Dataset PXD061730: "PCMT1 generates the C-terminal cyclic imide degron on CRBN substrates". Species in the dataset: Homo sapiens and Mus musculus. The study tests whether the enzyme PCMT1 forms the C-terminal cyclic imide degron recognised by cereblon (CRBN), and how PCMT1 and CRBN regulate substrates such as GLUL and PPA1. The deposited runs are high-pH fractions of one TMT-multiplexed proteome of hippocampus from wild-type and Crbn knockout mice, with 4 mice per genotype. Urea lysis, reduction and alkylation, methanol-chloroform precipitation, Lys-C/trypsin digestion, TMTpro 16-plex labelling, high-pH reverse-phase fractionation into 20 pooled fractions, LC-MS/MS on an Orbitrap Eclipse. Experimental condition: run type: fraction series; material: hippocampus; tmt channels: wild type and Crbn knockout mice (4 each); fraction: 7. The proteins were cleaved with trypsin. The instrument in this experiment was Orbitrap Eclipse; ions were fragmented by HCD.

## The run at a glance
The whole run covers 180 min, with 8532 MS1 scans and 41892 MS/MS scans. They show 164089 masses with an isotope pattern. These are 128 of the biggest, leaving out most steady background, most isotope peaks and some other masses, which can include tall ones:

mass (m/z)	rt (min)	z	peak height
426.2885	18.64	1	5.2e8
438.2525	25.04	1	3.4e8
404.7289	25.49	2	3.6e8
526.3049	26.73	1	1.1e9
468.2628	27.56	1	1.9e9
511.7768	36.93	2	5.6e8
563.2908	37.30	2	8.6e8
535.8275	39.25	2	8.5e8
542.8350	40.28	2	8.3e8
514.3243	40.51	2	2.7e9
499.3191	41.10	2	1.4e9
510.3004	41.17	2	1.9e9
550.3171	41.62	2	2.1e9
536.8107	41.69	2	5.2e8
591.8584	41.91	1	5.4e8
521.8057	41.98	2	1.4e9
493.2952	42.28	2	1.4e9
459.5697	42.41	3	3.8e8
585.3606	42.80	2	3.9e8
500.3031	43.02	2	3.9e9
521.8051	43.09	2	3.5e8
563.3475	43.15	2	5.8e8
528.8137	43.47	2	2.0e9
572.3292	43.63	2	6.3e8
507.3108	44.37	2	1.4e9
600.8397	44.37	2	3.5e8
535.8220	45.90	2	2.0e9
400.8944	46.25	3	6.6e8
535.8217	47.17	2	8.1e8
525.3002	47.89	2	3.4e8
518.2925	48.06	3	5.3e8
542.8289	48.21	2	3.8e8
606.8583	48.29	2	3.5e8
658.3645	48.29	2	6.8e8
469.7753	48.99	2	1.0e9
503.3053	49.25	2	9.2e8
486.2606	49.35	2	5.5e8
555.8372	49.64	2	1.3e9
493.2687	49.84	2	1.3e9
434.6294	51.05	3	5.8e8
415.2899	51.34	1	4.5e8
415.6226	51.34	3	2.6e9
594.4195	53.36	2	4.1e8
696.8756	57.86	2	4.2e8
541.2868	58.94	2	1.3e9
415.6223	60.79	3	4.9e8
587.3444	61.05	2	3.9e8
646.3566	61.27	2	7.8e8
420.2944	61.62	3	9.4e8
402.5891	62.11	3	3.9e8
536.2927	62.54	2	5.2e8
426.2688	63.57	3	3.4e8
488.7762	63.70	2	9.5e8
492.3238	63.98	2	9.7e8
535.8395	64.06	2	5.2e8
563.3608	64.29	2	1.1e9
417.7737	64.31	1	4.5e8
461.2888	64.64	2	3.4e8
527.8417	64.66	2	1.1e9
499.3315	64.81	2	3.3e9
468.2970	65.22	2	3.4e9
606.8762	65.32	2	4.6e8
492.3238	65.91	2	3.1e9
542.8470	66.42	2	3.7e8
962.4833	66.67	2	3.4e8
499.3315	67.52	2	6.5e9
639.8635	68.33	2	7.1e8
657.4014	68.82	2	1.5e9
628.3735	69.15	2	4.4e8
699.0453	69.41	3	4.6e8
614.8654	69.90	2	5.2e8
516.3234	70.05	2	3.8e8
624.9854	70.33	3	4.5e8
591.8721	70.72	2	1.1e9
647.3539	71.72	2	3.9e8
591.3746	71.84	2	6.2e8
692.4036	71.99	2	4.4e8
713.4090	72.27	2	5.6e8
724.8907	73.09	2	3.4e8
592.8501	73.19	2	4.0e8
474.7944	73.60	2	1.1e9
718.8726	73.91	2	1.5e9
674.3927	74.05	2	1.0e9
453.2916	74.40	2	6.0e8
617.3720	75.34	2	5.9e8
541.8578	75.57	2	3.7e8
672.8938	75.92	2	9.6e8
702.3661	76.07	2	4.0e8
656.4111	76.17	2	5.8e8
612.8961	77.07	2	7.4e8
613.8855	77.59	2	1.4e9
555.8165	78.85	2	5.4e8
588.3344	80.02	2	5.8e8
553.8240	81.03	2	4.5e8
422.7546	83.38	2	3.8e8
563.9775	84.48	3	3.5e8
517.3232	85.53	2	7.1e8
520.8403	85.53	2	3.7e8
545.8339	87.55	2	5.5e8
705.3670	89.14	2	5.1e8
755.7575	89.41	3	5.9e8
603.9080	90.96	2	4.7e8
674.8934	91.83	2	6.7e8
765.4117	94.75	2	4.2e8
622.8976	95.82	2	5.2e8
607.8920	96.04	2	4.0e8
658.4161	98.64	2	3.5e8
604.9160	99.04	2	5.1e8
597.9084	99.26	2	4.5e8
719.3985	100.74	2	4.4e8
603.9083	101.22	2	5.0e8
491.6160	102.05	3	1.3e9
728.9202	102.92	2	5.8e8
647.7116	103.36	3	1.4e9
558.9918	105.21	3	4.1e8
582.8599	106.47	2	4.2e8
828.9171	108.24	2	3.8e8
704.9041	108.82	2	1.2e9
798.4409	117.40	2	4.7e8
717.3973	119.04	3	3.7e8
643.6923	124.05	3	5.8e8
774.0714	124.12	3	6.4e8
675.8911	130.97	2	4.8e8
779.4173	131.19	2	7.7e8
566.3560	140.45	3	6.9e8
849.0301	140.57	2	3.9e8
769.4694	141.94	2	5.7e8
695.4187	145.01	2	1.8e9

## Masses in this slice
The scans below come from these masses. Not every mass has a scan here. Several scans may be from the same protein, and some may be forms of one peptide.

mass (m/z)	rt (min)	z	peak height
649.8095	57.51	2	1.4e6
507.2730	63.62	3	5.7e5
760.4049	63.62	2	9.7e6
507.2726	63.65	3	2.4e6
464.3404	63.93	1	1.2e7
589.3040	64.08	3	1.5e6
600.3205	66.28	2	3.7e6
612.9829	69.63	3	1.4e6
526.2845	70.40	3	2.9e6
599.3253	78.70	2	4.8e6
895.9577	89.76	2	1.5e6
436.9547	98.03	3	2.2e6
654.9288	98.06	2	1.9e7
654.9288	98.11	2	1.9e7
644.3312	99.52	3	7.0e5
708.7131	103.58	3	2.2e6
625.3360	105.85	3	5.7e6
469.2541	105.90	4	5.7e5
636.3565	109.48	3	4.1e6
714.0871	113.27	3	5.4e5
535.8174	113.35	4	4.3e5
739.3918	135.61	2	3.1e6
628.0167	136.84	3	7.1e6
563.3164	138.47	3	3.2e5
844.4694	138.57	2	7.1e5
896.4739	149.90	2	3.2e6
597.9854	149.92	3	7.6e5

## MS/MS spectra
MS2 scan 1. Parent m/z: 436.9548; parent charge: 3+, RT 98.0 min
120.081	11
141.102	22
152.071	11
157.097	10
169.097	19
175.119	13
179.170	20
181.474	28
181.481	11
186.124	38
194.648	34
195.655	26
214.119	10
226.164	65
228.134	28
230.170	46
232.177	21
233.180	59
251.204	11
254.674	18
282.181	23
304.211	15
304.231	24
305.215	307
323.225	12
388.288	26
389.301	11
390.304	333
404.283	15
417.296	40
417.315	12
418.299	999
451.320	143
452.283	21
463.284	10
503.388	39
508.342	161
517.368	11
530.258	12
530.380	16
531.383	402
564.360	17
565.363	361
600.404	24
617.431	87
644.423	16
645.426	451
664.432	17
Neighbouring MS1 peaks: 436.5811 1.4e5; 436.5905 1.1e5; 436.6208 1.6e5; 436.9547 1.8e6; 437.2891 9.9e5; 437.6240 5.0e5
Identified fragments: 157.10 -> int. VG; 186.12 -> int. NV-CO; 214.12 -> int. NV; 226.16 -> y1^2; 228.13 -> int. IN; 254.67 -> y2^2; 305.22 -> whole tag; 390.30 -> a1; 418.30 -> b1; 451.32 -> y1; 503.39 -> a2; 508.34 -> y2; 531.38 -> b2; 565.36 -> y3; 617.43 -> a3; 645.43 -> b3; 664.43 -> y4
Best hit: [+304.2071]-IINVGGK[+304.2071], 95%

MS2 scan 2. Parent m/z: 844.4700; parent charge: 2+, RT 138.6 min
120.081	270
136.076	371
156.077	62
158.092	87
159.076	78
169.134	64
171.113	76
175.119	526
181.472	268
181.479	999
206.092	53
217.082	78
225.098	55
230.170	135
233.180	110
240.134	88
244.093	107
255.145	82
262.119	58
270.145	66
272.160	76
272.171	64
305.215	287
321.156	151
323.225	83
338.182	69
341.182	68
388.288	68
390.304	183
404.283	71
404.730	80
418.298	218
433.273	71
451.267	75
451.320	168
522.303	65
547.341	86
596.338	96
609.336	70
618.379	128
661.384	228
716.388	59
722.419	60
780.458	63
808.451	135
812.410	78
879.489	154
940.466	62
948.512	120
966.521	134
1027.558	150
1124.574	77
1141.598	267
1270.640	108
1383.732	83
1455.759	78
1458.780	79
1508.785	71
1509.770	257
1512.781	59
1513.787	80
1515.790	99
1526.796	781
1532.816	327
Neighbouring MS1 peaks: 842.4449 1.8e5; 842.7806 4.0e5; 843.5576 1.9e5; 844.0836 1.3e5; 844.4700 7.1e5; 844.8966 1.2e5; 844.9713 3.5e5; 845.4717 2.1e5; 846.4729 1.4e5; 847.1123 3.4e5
Identified fragments: 120.08 -> Imm-F; 136.08 -> Imm-Y; 158.09 -> y1-NH3; 175.12 -> y1; 272.16 -> int. ASL; 305.22 -> whole tag; 321.16 -> y2-NH3; 338.18 -> y2; 390.30 -> a1; 418.30 -> b1; 451.27 -> y3; 522.30 -> y4; 547.34 -> b2; 609.34 -> y5; 661.38 -> b3; 722.42 -> y6; 780.46 -> a4; 808.45 -> b4; 879.49 -> b5; 948.51 -> b6-H2O; 966.52 -> b6; 1027.56 -> y9; 1124.57 -> y10-NH3; 1141.60 -> y10; 1270.64 -> y11
Best hit: [+304.2071]-LENFASLSALYR, 99%

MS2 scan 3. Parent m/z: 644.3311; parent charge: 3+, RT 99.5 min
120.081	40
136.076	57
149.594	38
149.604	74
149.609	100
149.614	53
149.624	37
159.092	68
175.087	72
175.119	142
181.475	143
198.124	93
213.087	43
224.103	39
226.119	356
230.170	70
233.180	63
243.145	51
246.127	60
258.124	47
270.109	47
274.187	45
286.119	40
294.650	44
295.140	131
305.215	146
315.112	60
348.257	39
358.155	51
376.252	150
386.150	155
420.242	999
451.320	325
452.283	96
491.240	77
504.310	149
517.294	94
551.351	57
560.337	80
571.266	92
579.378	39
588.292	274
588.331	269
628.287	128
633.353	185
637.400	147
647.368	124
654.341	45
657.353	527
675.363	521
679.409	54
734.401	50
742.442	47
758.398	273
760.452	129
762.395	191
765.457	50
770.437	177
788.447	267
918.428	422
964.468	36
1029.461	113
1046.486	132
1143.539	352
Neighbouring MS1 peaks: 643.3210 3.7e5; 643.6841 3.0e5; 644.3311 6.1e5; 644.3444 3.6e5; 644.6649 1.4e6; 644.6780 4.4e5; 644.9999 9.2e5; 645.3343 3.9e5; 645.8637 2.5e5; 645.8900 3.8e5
Identified fragments: 175.12 -> y1; 198.12 -> int. PQ-CO; 226.12 -> int. PQ; 274.19 -> y2; 294.65 -> y5^2; 305.22 -> whole tag; 315.11 -> int. PGC[+57.0215]; 386.15 -> int. PQC[+57.0215]; 420.24 -> b1; 491.24 -> y4; 517.29 -> b2; 560.34 -> a3; 571.27 -> y5-NH3; 588.29 -> y5; 588.33 -> b3; 628.29 -> y6-NH3; 647.37 -> a4; 657.35 -> b4-H2O; 675.36 -> b4; 758.40 -> y7; 760.45 -> a5; 770.44 -> b5-H2O; 788.45 -> b5; 918.43 -> y8; 1029.46 -> y9-NH3; 1046.49 -> y9; 1143.54 -> y10
Best hit: [+304.2071]-DPASLPQC[+57.0215]LGPGC[+57.0215]VR, 99%

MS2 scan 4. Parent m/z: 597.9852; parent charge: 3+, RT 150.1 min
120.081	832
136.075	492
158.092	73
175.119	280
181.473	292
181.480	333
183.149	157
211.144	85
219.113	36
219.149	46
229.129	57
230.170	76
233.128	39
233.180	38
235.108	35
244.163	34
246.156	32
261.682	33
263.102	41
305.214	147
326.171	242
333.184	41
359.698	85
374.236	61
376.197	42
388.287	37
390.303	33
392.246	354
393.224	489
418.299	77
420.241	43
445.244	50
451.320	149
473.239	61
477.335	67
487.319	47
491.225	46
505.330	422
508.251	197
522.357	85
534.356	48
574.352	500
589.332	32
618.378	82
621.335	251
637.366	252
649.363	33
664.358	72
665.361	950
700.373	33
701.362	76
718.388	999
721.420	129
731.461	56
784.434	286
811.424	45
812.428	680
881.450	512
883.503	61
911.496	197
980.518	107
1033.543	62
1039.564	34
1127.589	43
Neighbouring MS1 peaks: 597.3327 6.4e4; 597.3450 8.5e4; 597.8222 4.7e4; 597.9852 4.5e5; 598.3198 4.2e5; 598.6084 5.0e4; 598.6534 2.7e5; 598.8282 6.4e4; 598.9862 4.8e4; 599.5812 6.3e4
Identified fragments: 120.08 -> Imm-F; 136.08 -> Imm-Y; 158.09 -> y1-NH3; 175.12 -> y1; 183.15 -> int. PL-CO; 211.14 -> int. PL; 219.11 -> int. FA; 229.13 -> y2-NH3; 235.11 -> int. DF-CO; 246.16 -> y2; 263.10 -> int. DF; 305.21 -> whole tag; 326.17 -> int. PLD; 359.70 -> y6^2; 376.20 -> y3-NH3; 392.25 -> b1; 393.22 -> y3; 473.24 -> int. PLDF; 477.34 -> a2; 487.32 -> b2-H2O; 491.23 -> y4-NH3; 505.33 -> b2; 508.25 -> y4; 621.34 -> y5; 637.37 -> a3; 665.36 -> b3; 700.37 -> y6-H2O; 701.36 -> y6-NH3; 718.39 -> y6; 784.43 -> a4; 812.43 -> b4; 881.45 -> y7; 883.50 -> a5; 911.50 -> b5; 980.52 -> y8; 1127.59 -> y9
Best hit: [+304.2071]-SLC[+57.0215]FVYPLDFAR, 99%

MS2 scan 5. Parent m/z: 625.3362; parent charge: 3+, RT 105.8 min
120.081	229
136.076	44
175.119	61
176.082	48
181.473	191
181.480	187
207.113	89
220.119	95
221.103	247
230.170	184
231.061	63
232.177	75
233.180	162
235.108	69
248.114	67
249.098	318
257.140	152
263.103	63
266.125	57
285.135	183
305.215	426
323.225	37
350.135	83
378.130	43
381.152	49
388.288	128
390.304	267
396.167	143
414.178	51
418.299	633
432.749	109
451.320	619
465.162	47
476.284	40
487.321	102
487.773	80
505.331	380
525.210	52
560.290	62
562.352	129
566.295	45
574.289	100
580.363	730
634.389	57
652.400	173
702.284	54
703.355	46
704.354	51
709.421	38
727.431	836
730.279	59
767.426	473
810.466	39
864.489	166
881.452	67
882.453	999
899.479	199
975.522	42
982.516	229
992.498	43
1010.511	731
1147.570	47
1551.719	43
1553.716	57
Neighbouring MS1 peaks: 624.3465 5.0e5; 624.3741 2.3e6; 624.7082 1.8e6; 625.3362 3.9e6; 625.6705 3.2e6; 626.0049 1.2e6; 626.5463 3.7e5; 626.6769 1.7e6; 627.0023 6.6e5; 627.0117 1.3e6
Identified fragments: 120.08 -> Imm-F; 207.11 -> int. SF-CO; 231.06 -> int. DD; 235.11 -> int. SF; 257.14 -> int. HF-CO; 263.10 -> int. FD; 266.13 -> int. QH; 285.14 -> int. HF; 305.22 -> whole tag; 350.14 -> int. SFD; 378.13 -> int. FDD; 381.15 -> int. DQH; 390.30 -> a1; 396.17 -> int. HFE-H2O; 414.18 -> int. HFE; 418.30 -> b1; 432.75 -> y4^2; 451.32 -> y1; 465.16 -> int. SFDD; 487.32 -> b2-H2O; 487.77 -> y5-H2O^2; 505.33 -> b2; 562.35 -> y2-H2O; 574.29 -> b7^2; 580.36 -> y2; 634.39 -> b3-H2O; 652.40 -> b3; 709.42 -> y3-H2O; 727.43 -> y3; 767.43 -> b4; 864.49 -> y4; 882.45 -> b5; 975.52 -> y5-NH3; 982.52 -> a6; 992.50 -> b6-H2O; 1010.51 -> b6; 1147.57 -> b7
Best hit: [+304.2071]-ISFDDQHFEK[+304.2071], 99%

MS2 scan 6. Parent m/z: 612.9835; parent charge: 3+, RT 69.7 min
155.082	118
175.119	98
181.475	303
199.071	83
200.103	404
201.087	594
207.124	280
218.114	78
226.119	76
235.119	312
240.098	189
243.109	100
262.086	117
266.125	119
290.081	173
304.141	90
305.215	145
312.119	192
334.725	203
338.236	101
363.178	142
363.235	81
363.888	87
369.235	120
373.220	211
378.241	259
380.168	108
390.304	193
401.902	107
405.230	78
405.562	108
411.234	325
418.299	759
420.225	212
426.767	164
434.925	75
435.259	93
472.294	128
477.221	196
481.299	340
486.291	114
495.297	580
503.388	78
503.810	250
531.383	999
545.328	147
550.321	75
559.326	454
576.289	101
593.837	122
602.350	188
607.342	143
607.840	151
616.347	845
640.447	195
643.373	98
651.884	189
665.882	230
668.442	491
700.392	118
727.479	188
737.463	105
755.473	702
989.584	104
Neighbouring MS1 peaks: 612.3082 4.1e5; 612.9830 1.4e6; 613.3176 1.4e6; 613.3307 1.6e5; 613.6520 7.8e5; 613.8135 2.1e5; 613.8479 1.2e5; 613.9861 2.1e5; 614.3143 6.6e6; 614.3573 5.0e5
Identified fragments: 200.10 -> y2-H2O; 201.09 -> y2-NH3; 207.12 -> int. PH-CO; 218.11 -> y2; 235.12 -> int. PH; 243.11 -> int. QN; 262.09 -> int. C[+57.0215]E-CO; 266.13 -> int. HQ; 290.08 -> int. C[+57.0215]E; 305.22 -> whole tag; 334.73 -> b3^2; 363.18 -> int. PHQ; 369.24 -> b4-H2O^2; 378.24 -> b4^2; 380.17 -> int. HQN; 390.30 -> a1; 418.30 -> b1; 426.77 -> b5^2; 477.22 -> int. PHQN; 486.29 -> b6-H2O^2; 495.30 -> b6^2; 503.39 -> a2; 531.38 -> b2; 550.32 -> b7-H2O^2; 559.33 -> b7^2; 576.29 -> int. PHQNV; 607.34 -> b8-H2O^2; 607.84 -> b8-NH3^2; 616.35 -> b8^2; 640.45 -> a3; 665.88 -> b9^2; 668.44 -> b3; 727.48 -> a4; 737.46 -> b4-H2O; 755.47 -> b4; 989.58 -> b6
Best hit: [+304.2071]-LLHSPHQNVC[+57.0215]EQA, 99%

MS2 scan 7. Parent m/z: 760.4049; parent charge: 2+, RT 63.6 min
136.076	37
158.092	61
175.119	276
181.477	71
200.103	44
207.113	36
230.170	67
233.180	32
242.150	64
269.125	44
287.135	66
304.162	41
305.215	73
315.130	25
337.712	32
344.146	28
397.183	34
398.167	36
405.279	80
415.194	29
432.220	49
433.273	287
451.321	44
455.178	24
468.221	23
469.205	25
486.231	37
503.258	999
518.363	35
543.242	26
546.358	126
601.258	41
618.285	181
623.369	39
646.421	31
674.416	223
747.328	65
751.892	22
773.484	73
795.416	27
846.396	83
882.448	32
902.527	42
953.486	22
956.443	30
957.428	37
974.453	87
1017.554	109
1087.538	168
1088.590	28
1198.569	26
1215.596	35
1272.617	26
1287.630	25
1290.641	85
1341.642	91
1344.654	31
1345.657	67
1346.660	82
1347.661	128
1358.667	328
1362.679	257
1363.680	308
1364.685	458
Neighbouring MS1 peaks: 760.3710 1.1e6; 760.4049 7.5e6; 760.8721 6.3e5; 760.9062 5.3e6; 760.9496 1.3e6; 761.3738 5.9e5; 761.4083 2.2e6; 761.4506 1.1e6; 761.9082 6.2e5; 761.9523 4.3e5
Identified fragments: 158.09 -> y1-NH3; 175.12 -> y1; 200.10 -> int. AQ; 242.15 -> int. LQ; 287.14 -> y2-NH3; 304.16 -> y2; 305.22 -> whole tag; 315.13 -> int. DAQ; 344.15 -> int. VED; 405.28 -> a1; 415.19 -> y3-NH3; 432.22 -> y3; 433.27 -> b1; 486.23 -> y4-NH3; 503.26 -> y4; 518.36 -> a2; 546.36 -> b2; 601.26 -> y5-NH3; 618.29 -> y5; 646.42 -> a3; 674.42 -> b3; 747.33 -> y6; 751.89 -> p-NH3^2; 773.48 -> b4; 846.40 -> y7; 902.53 -> b5; 956.44 -> y8-H2O; 957.43 -> y8-NH3; 974.45 -> y8; 1017.55 -> b6; 1087.54 -> y9; 1088.59 -> b7
Best hit: [+304.2071]-QLQVEDAQER, 99%

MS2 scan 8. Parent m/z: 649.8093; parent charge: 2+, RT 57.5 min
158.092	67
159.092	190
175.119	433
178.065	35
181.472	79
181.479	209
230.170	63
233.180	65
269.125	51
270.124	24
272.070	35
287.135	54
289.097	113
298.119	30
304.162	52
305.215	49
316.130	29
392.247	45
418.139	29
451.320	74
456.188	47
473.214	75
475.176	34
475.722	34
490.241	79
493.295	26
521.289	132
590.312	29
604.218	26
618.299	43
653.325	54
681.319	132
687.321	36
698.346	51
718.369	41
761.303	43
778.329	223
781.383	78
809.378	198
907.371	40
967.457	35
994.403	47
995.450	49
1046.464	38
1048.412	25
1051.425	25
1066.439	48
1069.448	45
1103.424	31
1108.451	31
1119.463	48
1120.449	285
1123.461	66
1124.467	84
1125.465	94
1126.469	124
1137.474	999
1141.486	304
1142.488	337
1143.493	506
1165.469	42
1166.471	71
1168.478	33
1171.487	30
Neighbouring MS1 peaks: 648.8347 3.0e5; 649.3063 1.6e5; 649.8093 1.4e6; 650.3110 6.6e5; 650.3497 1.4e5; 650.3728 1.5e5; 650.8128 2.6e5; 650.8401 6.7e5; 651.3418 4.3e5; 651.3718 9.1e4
Identified fragments: 158.09 -> y1-NH3; 159.09 -> Imm-W; 175.12 -> y1; 287.14 -> y2-NH3; 304.16 -> y2; 305.22 -> whole tag; 392.25 -> b1; 418.14 -> int. EC[+57.0215]Q; 473.21 -> y3-NH3; 475.18 -> int. C[+57.0215]QW; 490.24 -> y3; 493.30 -> a2; 521.29 -> b2; 604.22 -> int. EC[+57.0215]QW; 618.30 -> y4; 653.33 -> a3; 681.32 -> b3; 761.30 -> y5-NH3; 778.33 -> y5; 781.38 -> a4; 809.38 -> b4; 907.37 -> y6; 967.46 -> a5; 995.45 -> b5
Best hit: [+304.2071]-SEC[+57.0215]QWER, 99%

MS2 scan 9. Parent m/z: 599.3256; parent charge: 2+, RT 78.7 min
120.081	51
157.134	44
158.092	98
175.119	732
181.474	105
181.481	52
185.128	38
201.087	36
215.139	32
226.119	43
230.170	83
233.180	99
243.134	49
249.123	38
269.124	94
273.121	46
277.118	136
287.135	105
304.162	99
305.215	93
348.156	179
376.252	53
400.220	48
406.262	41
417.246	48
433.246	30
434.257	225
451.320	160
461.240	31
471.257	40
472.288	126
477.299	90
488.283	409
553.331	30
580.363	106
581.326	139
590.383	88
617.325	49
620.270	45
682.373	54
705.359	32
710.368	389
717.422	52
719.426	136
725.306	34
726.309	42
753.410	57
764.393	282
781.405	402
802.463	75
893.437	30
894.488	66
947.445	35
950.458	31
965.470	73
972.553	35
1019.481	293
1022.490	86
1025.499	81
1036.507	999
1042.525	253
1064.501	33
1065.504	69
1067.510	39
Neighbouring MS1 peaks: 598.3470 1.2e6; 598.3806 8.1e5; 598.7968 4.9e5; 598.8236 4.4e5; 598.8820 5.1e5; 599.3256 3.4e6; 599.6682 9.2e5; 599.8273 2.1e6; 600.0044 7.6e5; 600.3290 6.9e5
Identified fragments: 120.08 -> Imm-F; 157.13 -> int. AI-CO; 158.09 -> y1-NH3; 175.12 -> y1; 185.13 -> int. AI; 201.09 -> int. EA; 215.14 -> int. IE-CO; 243.13 -> int. IE; 249.12 -> int. FE-CO; 277.12 -> int. FE; 287.14 -> y2-NH3; 304.16 -> y2; 305.22 -> whole tag; 348.16 -> int. FEA; 400.22 -> y3-NH3; 406.26 -> a1; 417.25 -> y3; 434.26 -> b1; 461.24 -> int. FEAI; 471.26 -> y4-NH3; 488.28 -> y4; 553.33 -> a2; 581.33 -> b2; 617.33 -> y5; 682.37 -> a3; 710.37 -> b3; 753.41 -> a4; 764.39 -> y6; 781.41 -> b4; 894.49 -> b5
Best hit: [+304.2071]-EFEAIER, 90%; else [+304.2071]-EFEALER, 5%

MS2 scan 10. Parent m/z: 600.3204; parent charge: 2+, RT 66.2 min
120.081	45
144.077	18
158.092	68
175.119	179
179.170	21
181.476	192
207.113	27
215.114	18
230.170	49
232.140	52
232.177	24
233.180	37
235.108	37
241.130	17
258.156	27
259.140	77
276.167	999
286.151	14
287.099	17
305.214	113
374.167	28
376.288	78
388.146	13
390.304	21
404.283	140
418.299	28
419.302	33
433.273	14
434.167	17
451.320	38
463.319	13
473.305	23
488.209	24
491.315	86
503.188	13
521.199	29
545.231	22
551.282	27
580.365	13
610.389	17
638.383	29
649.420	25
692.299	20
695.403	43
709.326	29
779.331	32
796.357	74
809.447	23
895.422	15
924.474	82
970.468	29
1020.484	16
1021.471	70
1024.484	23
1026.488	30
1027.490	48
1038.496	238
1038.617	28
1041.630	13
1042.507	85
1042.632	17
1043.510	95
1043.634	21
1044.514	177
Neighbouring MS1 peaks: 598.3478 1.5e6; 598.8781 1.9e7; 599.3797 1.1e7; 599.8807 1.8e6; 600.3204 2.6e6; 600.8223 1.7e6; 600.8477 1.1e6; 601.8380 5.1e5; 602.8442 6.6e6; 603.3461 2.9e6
Identified fragments: 120.08 -> Imm-F; 158.09 -> y1-NH3; 175.12 -> y1; 207.11 -> int. SF-CO; 235.11 -> int. SF; 258.16 -> y2-H2O; 259.14 -> y2-NH3; 276.17 -> y2; 287.10 -> int. GND; 305.21 -> whole tag; 374.17 -> y3-NH3; 376.29 -> a1; 388.15 -> int. GNDT; 404.28 -> b1; 434.17 -> int. FGND; 463.32 -> a2; 473.31 -> b2-H2O; 488.21 -> y4-NH3; 491.32 -> b2; 545.23 -> y5-NH3; 610.39 -> a3; 638.38 -> b3; 692.30 -> y6-NH3; 695.40 -> b4; 709.33 -> y6; 779.33 -> y7-NH3; 796.36 -> y7; 809.45 -> b5; 924.47 -> b6
Best hit: [+304.2071]-VSFGNDTR, 99%

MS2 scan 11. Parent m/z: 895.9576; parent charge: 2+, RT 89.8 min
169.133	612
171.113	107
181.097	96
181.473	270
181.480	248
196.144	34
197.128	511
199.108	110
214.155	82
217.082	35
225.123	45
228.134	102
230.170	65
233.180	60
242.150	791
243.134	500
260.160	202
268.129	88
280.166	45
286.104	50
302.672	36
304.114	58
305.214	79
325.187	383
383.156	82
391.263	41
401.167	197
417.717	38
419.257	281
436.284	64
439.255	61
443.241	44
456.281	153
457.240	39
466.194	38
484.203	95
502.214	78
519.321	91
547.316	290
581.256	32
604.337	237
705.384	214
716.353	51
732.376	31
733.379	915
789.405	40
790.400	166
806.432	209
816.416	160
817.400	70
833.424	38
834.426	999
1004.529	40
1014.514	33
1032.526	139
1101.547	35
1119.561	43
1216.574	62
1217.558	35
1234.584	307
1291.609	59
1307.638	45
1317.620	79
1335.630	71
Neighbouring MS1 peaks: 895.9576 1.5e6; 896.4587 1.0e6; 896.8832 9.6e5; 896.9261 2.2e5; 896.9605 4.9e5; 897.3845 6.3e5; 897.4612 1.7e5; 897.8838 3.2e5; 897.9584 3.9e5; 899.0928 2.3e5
Identified fragments: 169.13 -> int. PV-CO; 171.11 -> int. TP-CO; 181.10 -> int. TP-H2O; 197.13 -> int. PV; 199.11 -> int. TP; 217.08 -> int. DT; 228.13 -> int. VQ; 242.15 -> y2-H2O; 243.13 -> y2-NH3; 260.16 -> y2; 286.10 -> int. TSD-H2O; 304.11 -> int. TSD; 305.21 -> whole tag; 325.19 -> int. PVQ; 391.26 -> a1; 401.17 -> int. PTSD; 419.26 -> b1; 439.26 -> y4-NH3; 456.28 -> y4; 502.21 -> int. PTSDT; 519.32 -> a2; 547.32 -> b2; 604.34 -> b3; 705.38 -> a4; 716.35 -> b4-NH3; 733.38 -> b4; 806.43 -> a5; 816.42 -> b5-H2O; 817.40 -> b5-NH3; 834.43 -> b5; 1004.53 -> a7; 1014.51 -> b7-H2O; 1032.53 -> b7; 1101.55 -> b8-H2O; 1119.56 -> b8; 1216.57 -> b9-H2O; 1217.56 -> b9-NH3; 1234.58 -> b9; 1307.64 -> a10; 1317.62 -> b10-H2O; 1335.63 -> b10
Best hit: [+304.2071]-NQGETPTSDTPVQL, 99%

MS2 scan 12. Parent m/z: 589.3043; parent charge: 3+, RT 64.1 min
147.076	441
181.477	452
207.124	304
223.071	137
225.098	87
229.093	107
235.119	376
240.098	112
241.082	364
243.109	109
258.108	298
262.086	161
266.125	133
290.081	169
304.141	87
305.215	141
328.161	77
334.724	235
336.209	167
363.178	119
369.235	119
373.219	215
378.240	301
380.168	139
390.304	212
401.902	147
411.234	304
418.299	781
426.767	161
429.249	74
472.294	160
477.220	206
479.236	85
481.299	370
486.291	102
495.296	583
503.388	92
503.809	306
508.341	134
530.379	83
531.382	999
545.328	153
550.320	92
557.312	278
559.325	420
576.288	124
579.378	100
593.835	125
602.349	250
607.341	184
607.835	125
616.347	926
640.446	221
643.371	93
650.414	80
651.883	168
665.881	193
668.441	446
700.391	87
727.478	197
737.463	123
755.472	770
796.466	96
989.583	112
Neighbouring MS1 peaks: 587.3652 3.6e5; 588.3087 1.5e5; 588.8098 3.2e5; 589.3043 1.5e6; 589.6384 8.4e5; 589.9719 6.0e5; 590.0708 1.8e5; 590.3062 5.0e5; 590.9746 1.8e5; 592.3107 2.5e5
Compared with scan 6, this peptide measures about 71.04 Da lighter. The peaks in common include that scan's b4, b4^2, b5^2, b6, b6^2, b7^2, b8^2 and b9^2. Moved by the same mass: that scan's y2 to 147.08 (y1 here).
Identified fragments: 147.08 -> y1; 207.12 -> int. PH-CO; 225.10 -> int. HS; 235.12 -> int. PH; 243.11 -> int. QN; 258.11 -> y2-H2O; 262.09 -> int. C[+57.0215]E-CO; 266.13 -> int. HQ; 290.08 -> int. C[+57.0215]E; 305.22 -> whole tag; 334.72 -> b3^2; 363.18 -> int. PHQ; 369.24 -> b4-H2O^2; 378.24 -> b4^2; 380.17 -> int. HQN; 390.30 -> a1; 418.30 -> b1; 426.77 -> b5^2; 477.22 -> int. PHQN; 479.24 -> int. HQNV; 486.29 -> b6-H2O^2; 495.30 -> b6^2; 503.39 -> a2; 531.38 -> b2; 550.32 -> b7-H2O^2; 559.33 -> b7^2; 576.29 -> int. PHQNV; 607.34 -> b8-H2O^2; 607.84 -> b8-NH3^2; 616.35 -> b8^2; 640.45 -> a3; 665.88 -> b9^2; 668.44 -> b3; 727.48 -> a4; 737.46 -> b4-H2O; 755.47 -> b4; 989.58 -> b6
Best hit: [+304.2071]-LLHSPHQNVC[+57.0215]EQ, 99%

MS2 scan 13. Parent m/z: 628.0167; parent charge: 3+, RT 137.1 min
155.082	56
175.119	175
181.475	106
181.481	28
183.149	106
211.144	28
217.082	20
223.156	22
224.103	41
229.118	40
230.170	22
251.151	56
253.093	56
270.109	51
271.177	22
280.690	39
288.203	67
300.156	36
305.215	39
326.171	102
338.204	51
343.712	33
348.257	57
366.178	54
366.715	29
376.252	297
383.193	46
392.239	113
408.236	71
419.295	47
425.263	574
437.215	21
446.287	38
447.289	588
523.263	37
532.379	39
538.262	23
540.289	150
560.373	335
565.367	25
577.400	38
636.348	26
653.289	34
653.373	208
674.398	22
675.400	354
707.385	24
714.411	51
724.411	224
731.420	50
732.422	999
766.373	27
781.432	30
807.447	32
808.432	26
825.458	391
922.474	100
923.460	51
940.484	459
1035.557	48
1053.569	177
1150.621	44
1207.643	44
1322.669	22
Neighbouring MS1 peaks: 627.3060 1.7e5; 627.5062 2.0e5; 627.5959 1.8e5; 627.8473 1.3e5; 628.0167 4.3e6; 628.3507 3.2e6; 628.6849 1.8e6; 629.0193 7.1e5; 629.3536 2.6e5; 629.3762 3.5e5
Identified fragments: 155.08 -> int. GP; 175.12 -> y1; 183.15 -> int. PL-CO; 211.14 -> int. PL; 217.08 -> int. DT; 223.16 -> int. HL-CO; 229.12 -> int. LD; 251.15 -> int. HL; 253.09 -> int. DH; 270.11 -> int. DGP; 271.18 -> y2-NH3; 288.20 -> y2; 300.16 -> int. ALD; 305.22 -> whole tag; 326.17 -> int. PLD; 348.26 -> a1; 366.18 -> int. LDH; 376.25 -> b1; 383.19 -> int. LDGP; 408.24 -> y3-NH3; 419.30 -> a2; 425.26 -> y3; 437.22 -> int. ALDH; 447.29 -> b2; 523.26 -> y4-NH3; 532.38 -> a3; 540.29 -> y4; 560.37 -> b3; 636.35 -> y5-NH3; 653.37 -> y5; 675.40 -> b4; 707.39 -> y6-NH3; 714.41 -> b5-H2O; 724.41 -> y6; 732.42 -> b5; 807.45 -> y7-H2O; 808.43 -> y7-NH3; 825.46 -> y7; 922.47 -> y8-H2O; 923.46 -> y8-NH3; 940.48 -> y8; 1035.56 -> y9-H2O; 1053.57 -> y9; 1150.62 -> y10; 1207.64 -> y11; 1322.67 -> y12
Best hit: [+304.2071]-AALDGPLDTALDHLR, 99%

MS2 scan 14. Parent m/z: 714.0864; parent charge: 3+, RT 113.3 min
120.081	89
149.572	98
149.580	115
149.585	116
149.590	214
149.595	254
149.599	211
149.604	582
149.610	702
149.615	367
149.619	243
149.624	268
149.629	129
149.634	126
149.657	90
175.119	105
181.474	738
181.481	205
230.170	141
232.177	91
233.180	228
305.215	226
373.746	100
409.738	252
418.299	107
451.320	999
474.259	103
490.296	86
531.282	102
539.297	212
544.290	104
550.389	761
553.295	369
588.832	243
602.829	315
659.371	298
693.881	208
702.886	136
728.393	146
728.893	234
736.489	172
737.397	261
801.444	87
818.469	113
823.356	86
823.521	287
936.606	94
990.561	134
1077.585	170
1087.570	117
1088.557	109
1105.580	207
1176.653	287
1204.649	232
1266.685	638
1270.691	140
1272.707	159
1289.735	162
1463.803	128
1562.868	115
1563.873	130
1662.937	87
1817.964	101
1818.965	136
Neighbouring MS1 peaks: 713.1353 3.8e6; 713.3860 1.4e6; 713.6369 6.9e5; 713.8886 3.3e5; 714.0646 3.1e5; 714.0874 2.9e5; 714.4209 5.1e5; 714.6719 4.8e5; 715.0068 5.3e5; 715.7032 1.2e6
Identified fragments: 305.22 -> whole tag; 409.74 -> b4^2; 418.30 -> b1; 451.32 -> y1; 474.26 -> b5^2; 544.29 -> b7-H2O^2; 550.39 -> y2; 553.30 -> b7^2; 602.83 -> b8^2; 659.37 -> b9^2; 693.88 -> b10-H2O^2; 702.89 -> b10^2; 736.49 -> y4; 737.40 -> b11-H2O^2; 801.44 -> b4-NH3; 818.47 -> b4; 823.52 -> y5; 936.61 -> y6; 1077.59 -> a7; 1087.57 -> b7-H2O; 1088.56 -> b7-NH3; 1105.58 -> b7; 1176.65 -> a8; 1204.65 -> b8
Best hit: [+304.2071]-IREDEGTVLSSVVK[+304.2071], 99%

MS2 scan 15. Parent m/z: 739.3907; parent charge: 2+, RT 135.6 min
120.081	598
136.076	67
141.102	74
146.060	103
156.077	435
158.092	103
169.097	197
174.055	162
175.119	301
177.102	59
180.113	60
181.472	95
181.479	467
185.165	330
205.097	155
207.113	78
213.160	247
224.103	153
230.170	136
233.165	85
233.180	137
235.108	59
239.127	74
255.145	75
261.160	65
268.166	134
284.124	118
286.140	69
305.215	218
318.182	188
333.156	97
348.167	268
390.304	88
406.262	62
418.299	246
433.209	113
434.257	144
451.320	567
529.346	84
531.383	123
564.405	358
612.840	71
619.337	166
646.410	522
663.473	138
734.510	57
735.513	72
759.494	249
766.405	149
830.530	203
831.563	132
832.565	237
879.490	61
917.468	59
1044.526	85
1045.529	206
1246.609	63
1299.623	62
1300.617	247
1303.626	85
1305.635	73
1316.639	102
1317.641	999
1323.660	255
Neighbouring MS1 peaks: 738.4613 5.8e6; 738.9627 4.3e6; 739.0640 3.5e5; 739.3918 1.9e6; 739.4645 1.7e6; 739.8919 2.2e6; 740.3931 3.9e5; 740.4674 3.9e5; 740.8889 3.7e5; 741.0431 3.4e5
Identified fragments: 120.08 -> Imm-F; 158.09 -> y1-NH3; 175.12 -> y1; 305.22 -> whole tag; 348.17 -> y2-NH3; 406.26 -> a1; 434.26 -> b1; 619.34 -> b3; 766.41 -> b4; 879.49 -> b5; 1044.53 -> y8
Best hit: [+304.2071]-EQGFLSFW[+3.9949]R, 70%

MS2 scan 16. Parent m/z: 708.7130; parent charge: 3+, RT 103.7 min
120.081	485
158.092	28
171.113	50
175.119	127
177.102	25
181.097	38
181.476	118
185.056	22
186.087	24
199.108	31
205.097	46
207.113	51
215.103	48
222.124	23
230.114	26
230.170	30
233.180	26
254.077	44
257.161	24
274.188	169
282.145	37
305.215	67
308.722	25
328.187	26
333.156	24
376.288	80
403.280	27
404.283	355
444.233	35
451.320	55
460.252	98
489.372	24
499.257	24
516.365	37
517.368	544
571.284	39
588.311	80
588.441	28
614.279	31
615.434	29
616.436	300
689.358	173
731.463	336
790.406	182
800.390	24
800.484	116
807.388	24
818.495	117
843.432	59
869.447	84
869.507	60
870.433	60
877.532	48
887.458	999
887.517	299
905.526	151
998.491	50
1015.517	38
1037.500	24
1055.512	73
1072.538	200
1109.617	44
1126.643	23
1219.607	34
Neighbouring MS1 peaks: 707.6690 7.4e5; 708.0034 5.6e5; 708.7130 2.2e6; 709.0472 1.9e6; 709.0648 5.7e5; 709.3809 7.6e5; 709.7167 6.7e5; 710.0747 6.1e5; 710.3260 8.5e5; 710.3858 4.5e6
Identified fragments: 120.08 -> Imm-F; 158.09 -> y1-NH3; 171.11 -> int. PT-CO; 175.12 -> y1; 177.10 -> int. FG-CO; 181.10 -> int. PT-H2O; 186.09 -> int. GQ; 199.11 -> int. PT; 205.10 -> int. FG; 215.10 -> int. VD; 230.11 -> int. TQ; 257.16 -> y2-NH3; 274.19 -> y2; 305.22 -> whole tag; 328.19 -> int. LVD; 333.16 -> int. FGQ; 376.29 -> a1; 404.28 -> b1; 444.23 -> y8^2; 460.25 -> y4; 489.37 -> a2; 499.26 -> y9-H2O^2; 517.37 -> b2; 571.28 -> y5-NH3; 588.31 -> y5; 588.44 -> a3; 614.28 -> int. PTTQGE; 616.44 -> b3; 689.36 -> y6; 731.46 -> b4; 790.41 -> y7; 800.48 -> b5-H2O; 818.50 -> b5; 869.45 -> y8-H2O; 870.43 -> y8-NH3; 877.53 -> a6; 887.46 -> y8; 887.52 -> b6-H2O; 905.53 -> b6; 998.49 -> y9-NH3; 1015.52 -> y9; 1055.51 -> y10-NH3; 1072.54 -> y10; 1109.62 -> b8; 1219.61 -> y11
Best hit: [+304.2071]-VLVDSSFGQPTTQGEVR, 99%

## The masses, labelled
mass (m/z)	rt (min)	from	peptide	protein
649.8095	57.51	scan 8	[+304.2071]-SEC[+57.0215]QWER	Ttc7b
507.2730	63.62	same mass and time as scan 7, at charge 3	[+304.2071]-QLQVEDAQER	Shank3
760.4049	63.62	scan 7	[+304.2071]-QLQVEDAQER	Shank3
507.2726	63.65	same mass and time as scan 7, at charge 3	[+304.2071]-QLQVEDAQER	Shank3
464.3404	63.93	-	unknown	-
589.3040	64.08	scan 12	[+304.2071]-LLHSPHQNVC[+57.0215]EQ	Kpna4 (or a close relative)
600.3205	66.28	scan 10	[+304.2071]-VSFGNDTR	a variant or close relative of Kif1a
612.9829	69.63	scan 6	[+304.2071]-LLHSPHQNVC[+57.0215]EQA	Kpna4 (or a close relative)
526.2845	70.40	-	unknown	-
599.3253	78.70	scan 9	[+304.2071]-EFEAIER	Cpsf1 (or a close relative)
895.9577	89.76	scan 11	[+304.2071]-NQGETPTSDTPVQL	Cdc23
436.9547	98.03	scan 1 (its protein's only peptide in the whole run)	[+304.2071]-IINVGGK[+304.2071]	Rab4a (rests on one peptide)
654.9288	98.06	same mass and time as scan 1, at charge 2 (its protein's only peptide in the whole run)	[+304.2071]-IINVGGK[+304.2071]	Rab4a (rests on one peptide)
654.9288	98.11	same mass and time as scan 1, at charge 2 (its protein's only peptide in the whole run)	[+304.2071]-IINVGGK[+304.2071]	Rab4a (rests on one peptide)
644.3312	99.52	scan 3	[+304.2071]-DPASLPQC[+57.0215]LGPGC[+57.0215]VR	Cxxc1
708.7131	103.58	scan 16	[+304.2071]-VLVDSSFGQPTTQGEVR	Cpsf1
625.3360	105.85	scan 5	[+304.2071]-ISFDDQHFEK[+304.2071]	Kif1a
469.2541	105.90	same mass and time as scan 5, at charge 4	[+304.2071]-ISFDDQHFEK[+304.2071]	Kif1a
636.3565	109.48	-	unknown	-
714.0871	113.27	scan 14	[+304.2071]-IREDEGTVLSSVVK[+304.2071]	Cxxc1
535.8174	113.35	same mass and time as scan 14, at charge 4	[+304.2071]-IREDEGTVLSSVVK[+304.2071]	Cxxc1
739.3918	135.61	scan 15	[+304.2071]-EQGFLSFW[+3.9949]R (uncertain)	Slc25a4, if the peptide is right
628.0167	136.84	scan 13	[+304.2071]-AALDGPLDTALDHLR	Kif1a
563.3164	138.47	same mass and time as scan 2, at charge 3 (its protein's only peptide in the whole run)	[+304.2071]-LENFASLSALYR	Nudt19 (rests on one peptide)
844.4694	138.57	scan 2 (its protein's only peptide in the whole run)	[+304.2071]-LENFASLSALYR	Nudt19 (rests on one peptide)
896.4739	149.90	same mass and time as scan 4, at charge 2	[+304.2071]-SLC[+57.0215]FVYPLDFAR	Slc25a4 (or a close relative)
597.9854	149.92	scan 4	[+304.2071]-SLC[+57.0215]FVYPLDFAR	Slc25a4 (or a close relative)

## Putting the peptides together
- Scans 3 and 14: 2 peptides of CXXC-type zinc finger protein 1 (Cxxc1, Q9CWW7). These scans cover residues 258-271 and 372-386 of its 660 residues.
- Scans 5, 10 and 13: 3 peptides of Kinesin-like protein KIF1A (Kif1a, P33173) or of its close relatives.
- Scans 6 and 12: 2 peptides of Importin subunit alpha-3 (Kpna4, O35343). These scans cover residues 165-177 of its 521 residues. Each could also come from a close relative.
- Scans 9 and 16: 2 peptides of Cleavage and polyadenylation specificity factor subunit 1 (Cpsf1, Q9EPU4). These scans cover residues 815-831 and 1054-1060 of its 1441 residues. 1 of the peptides could also come from a close relative.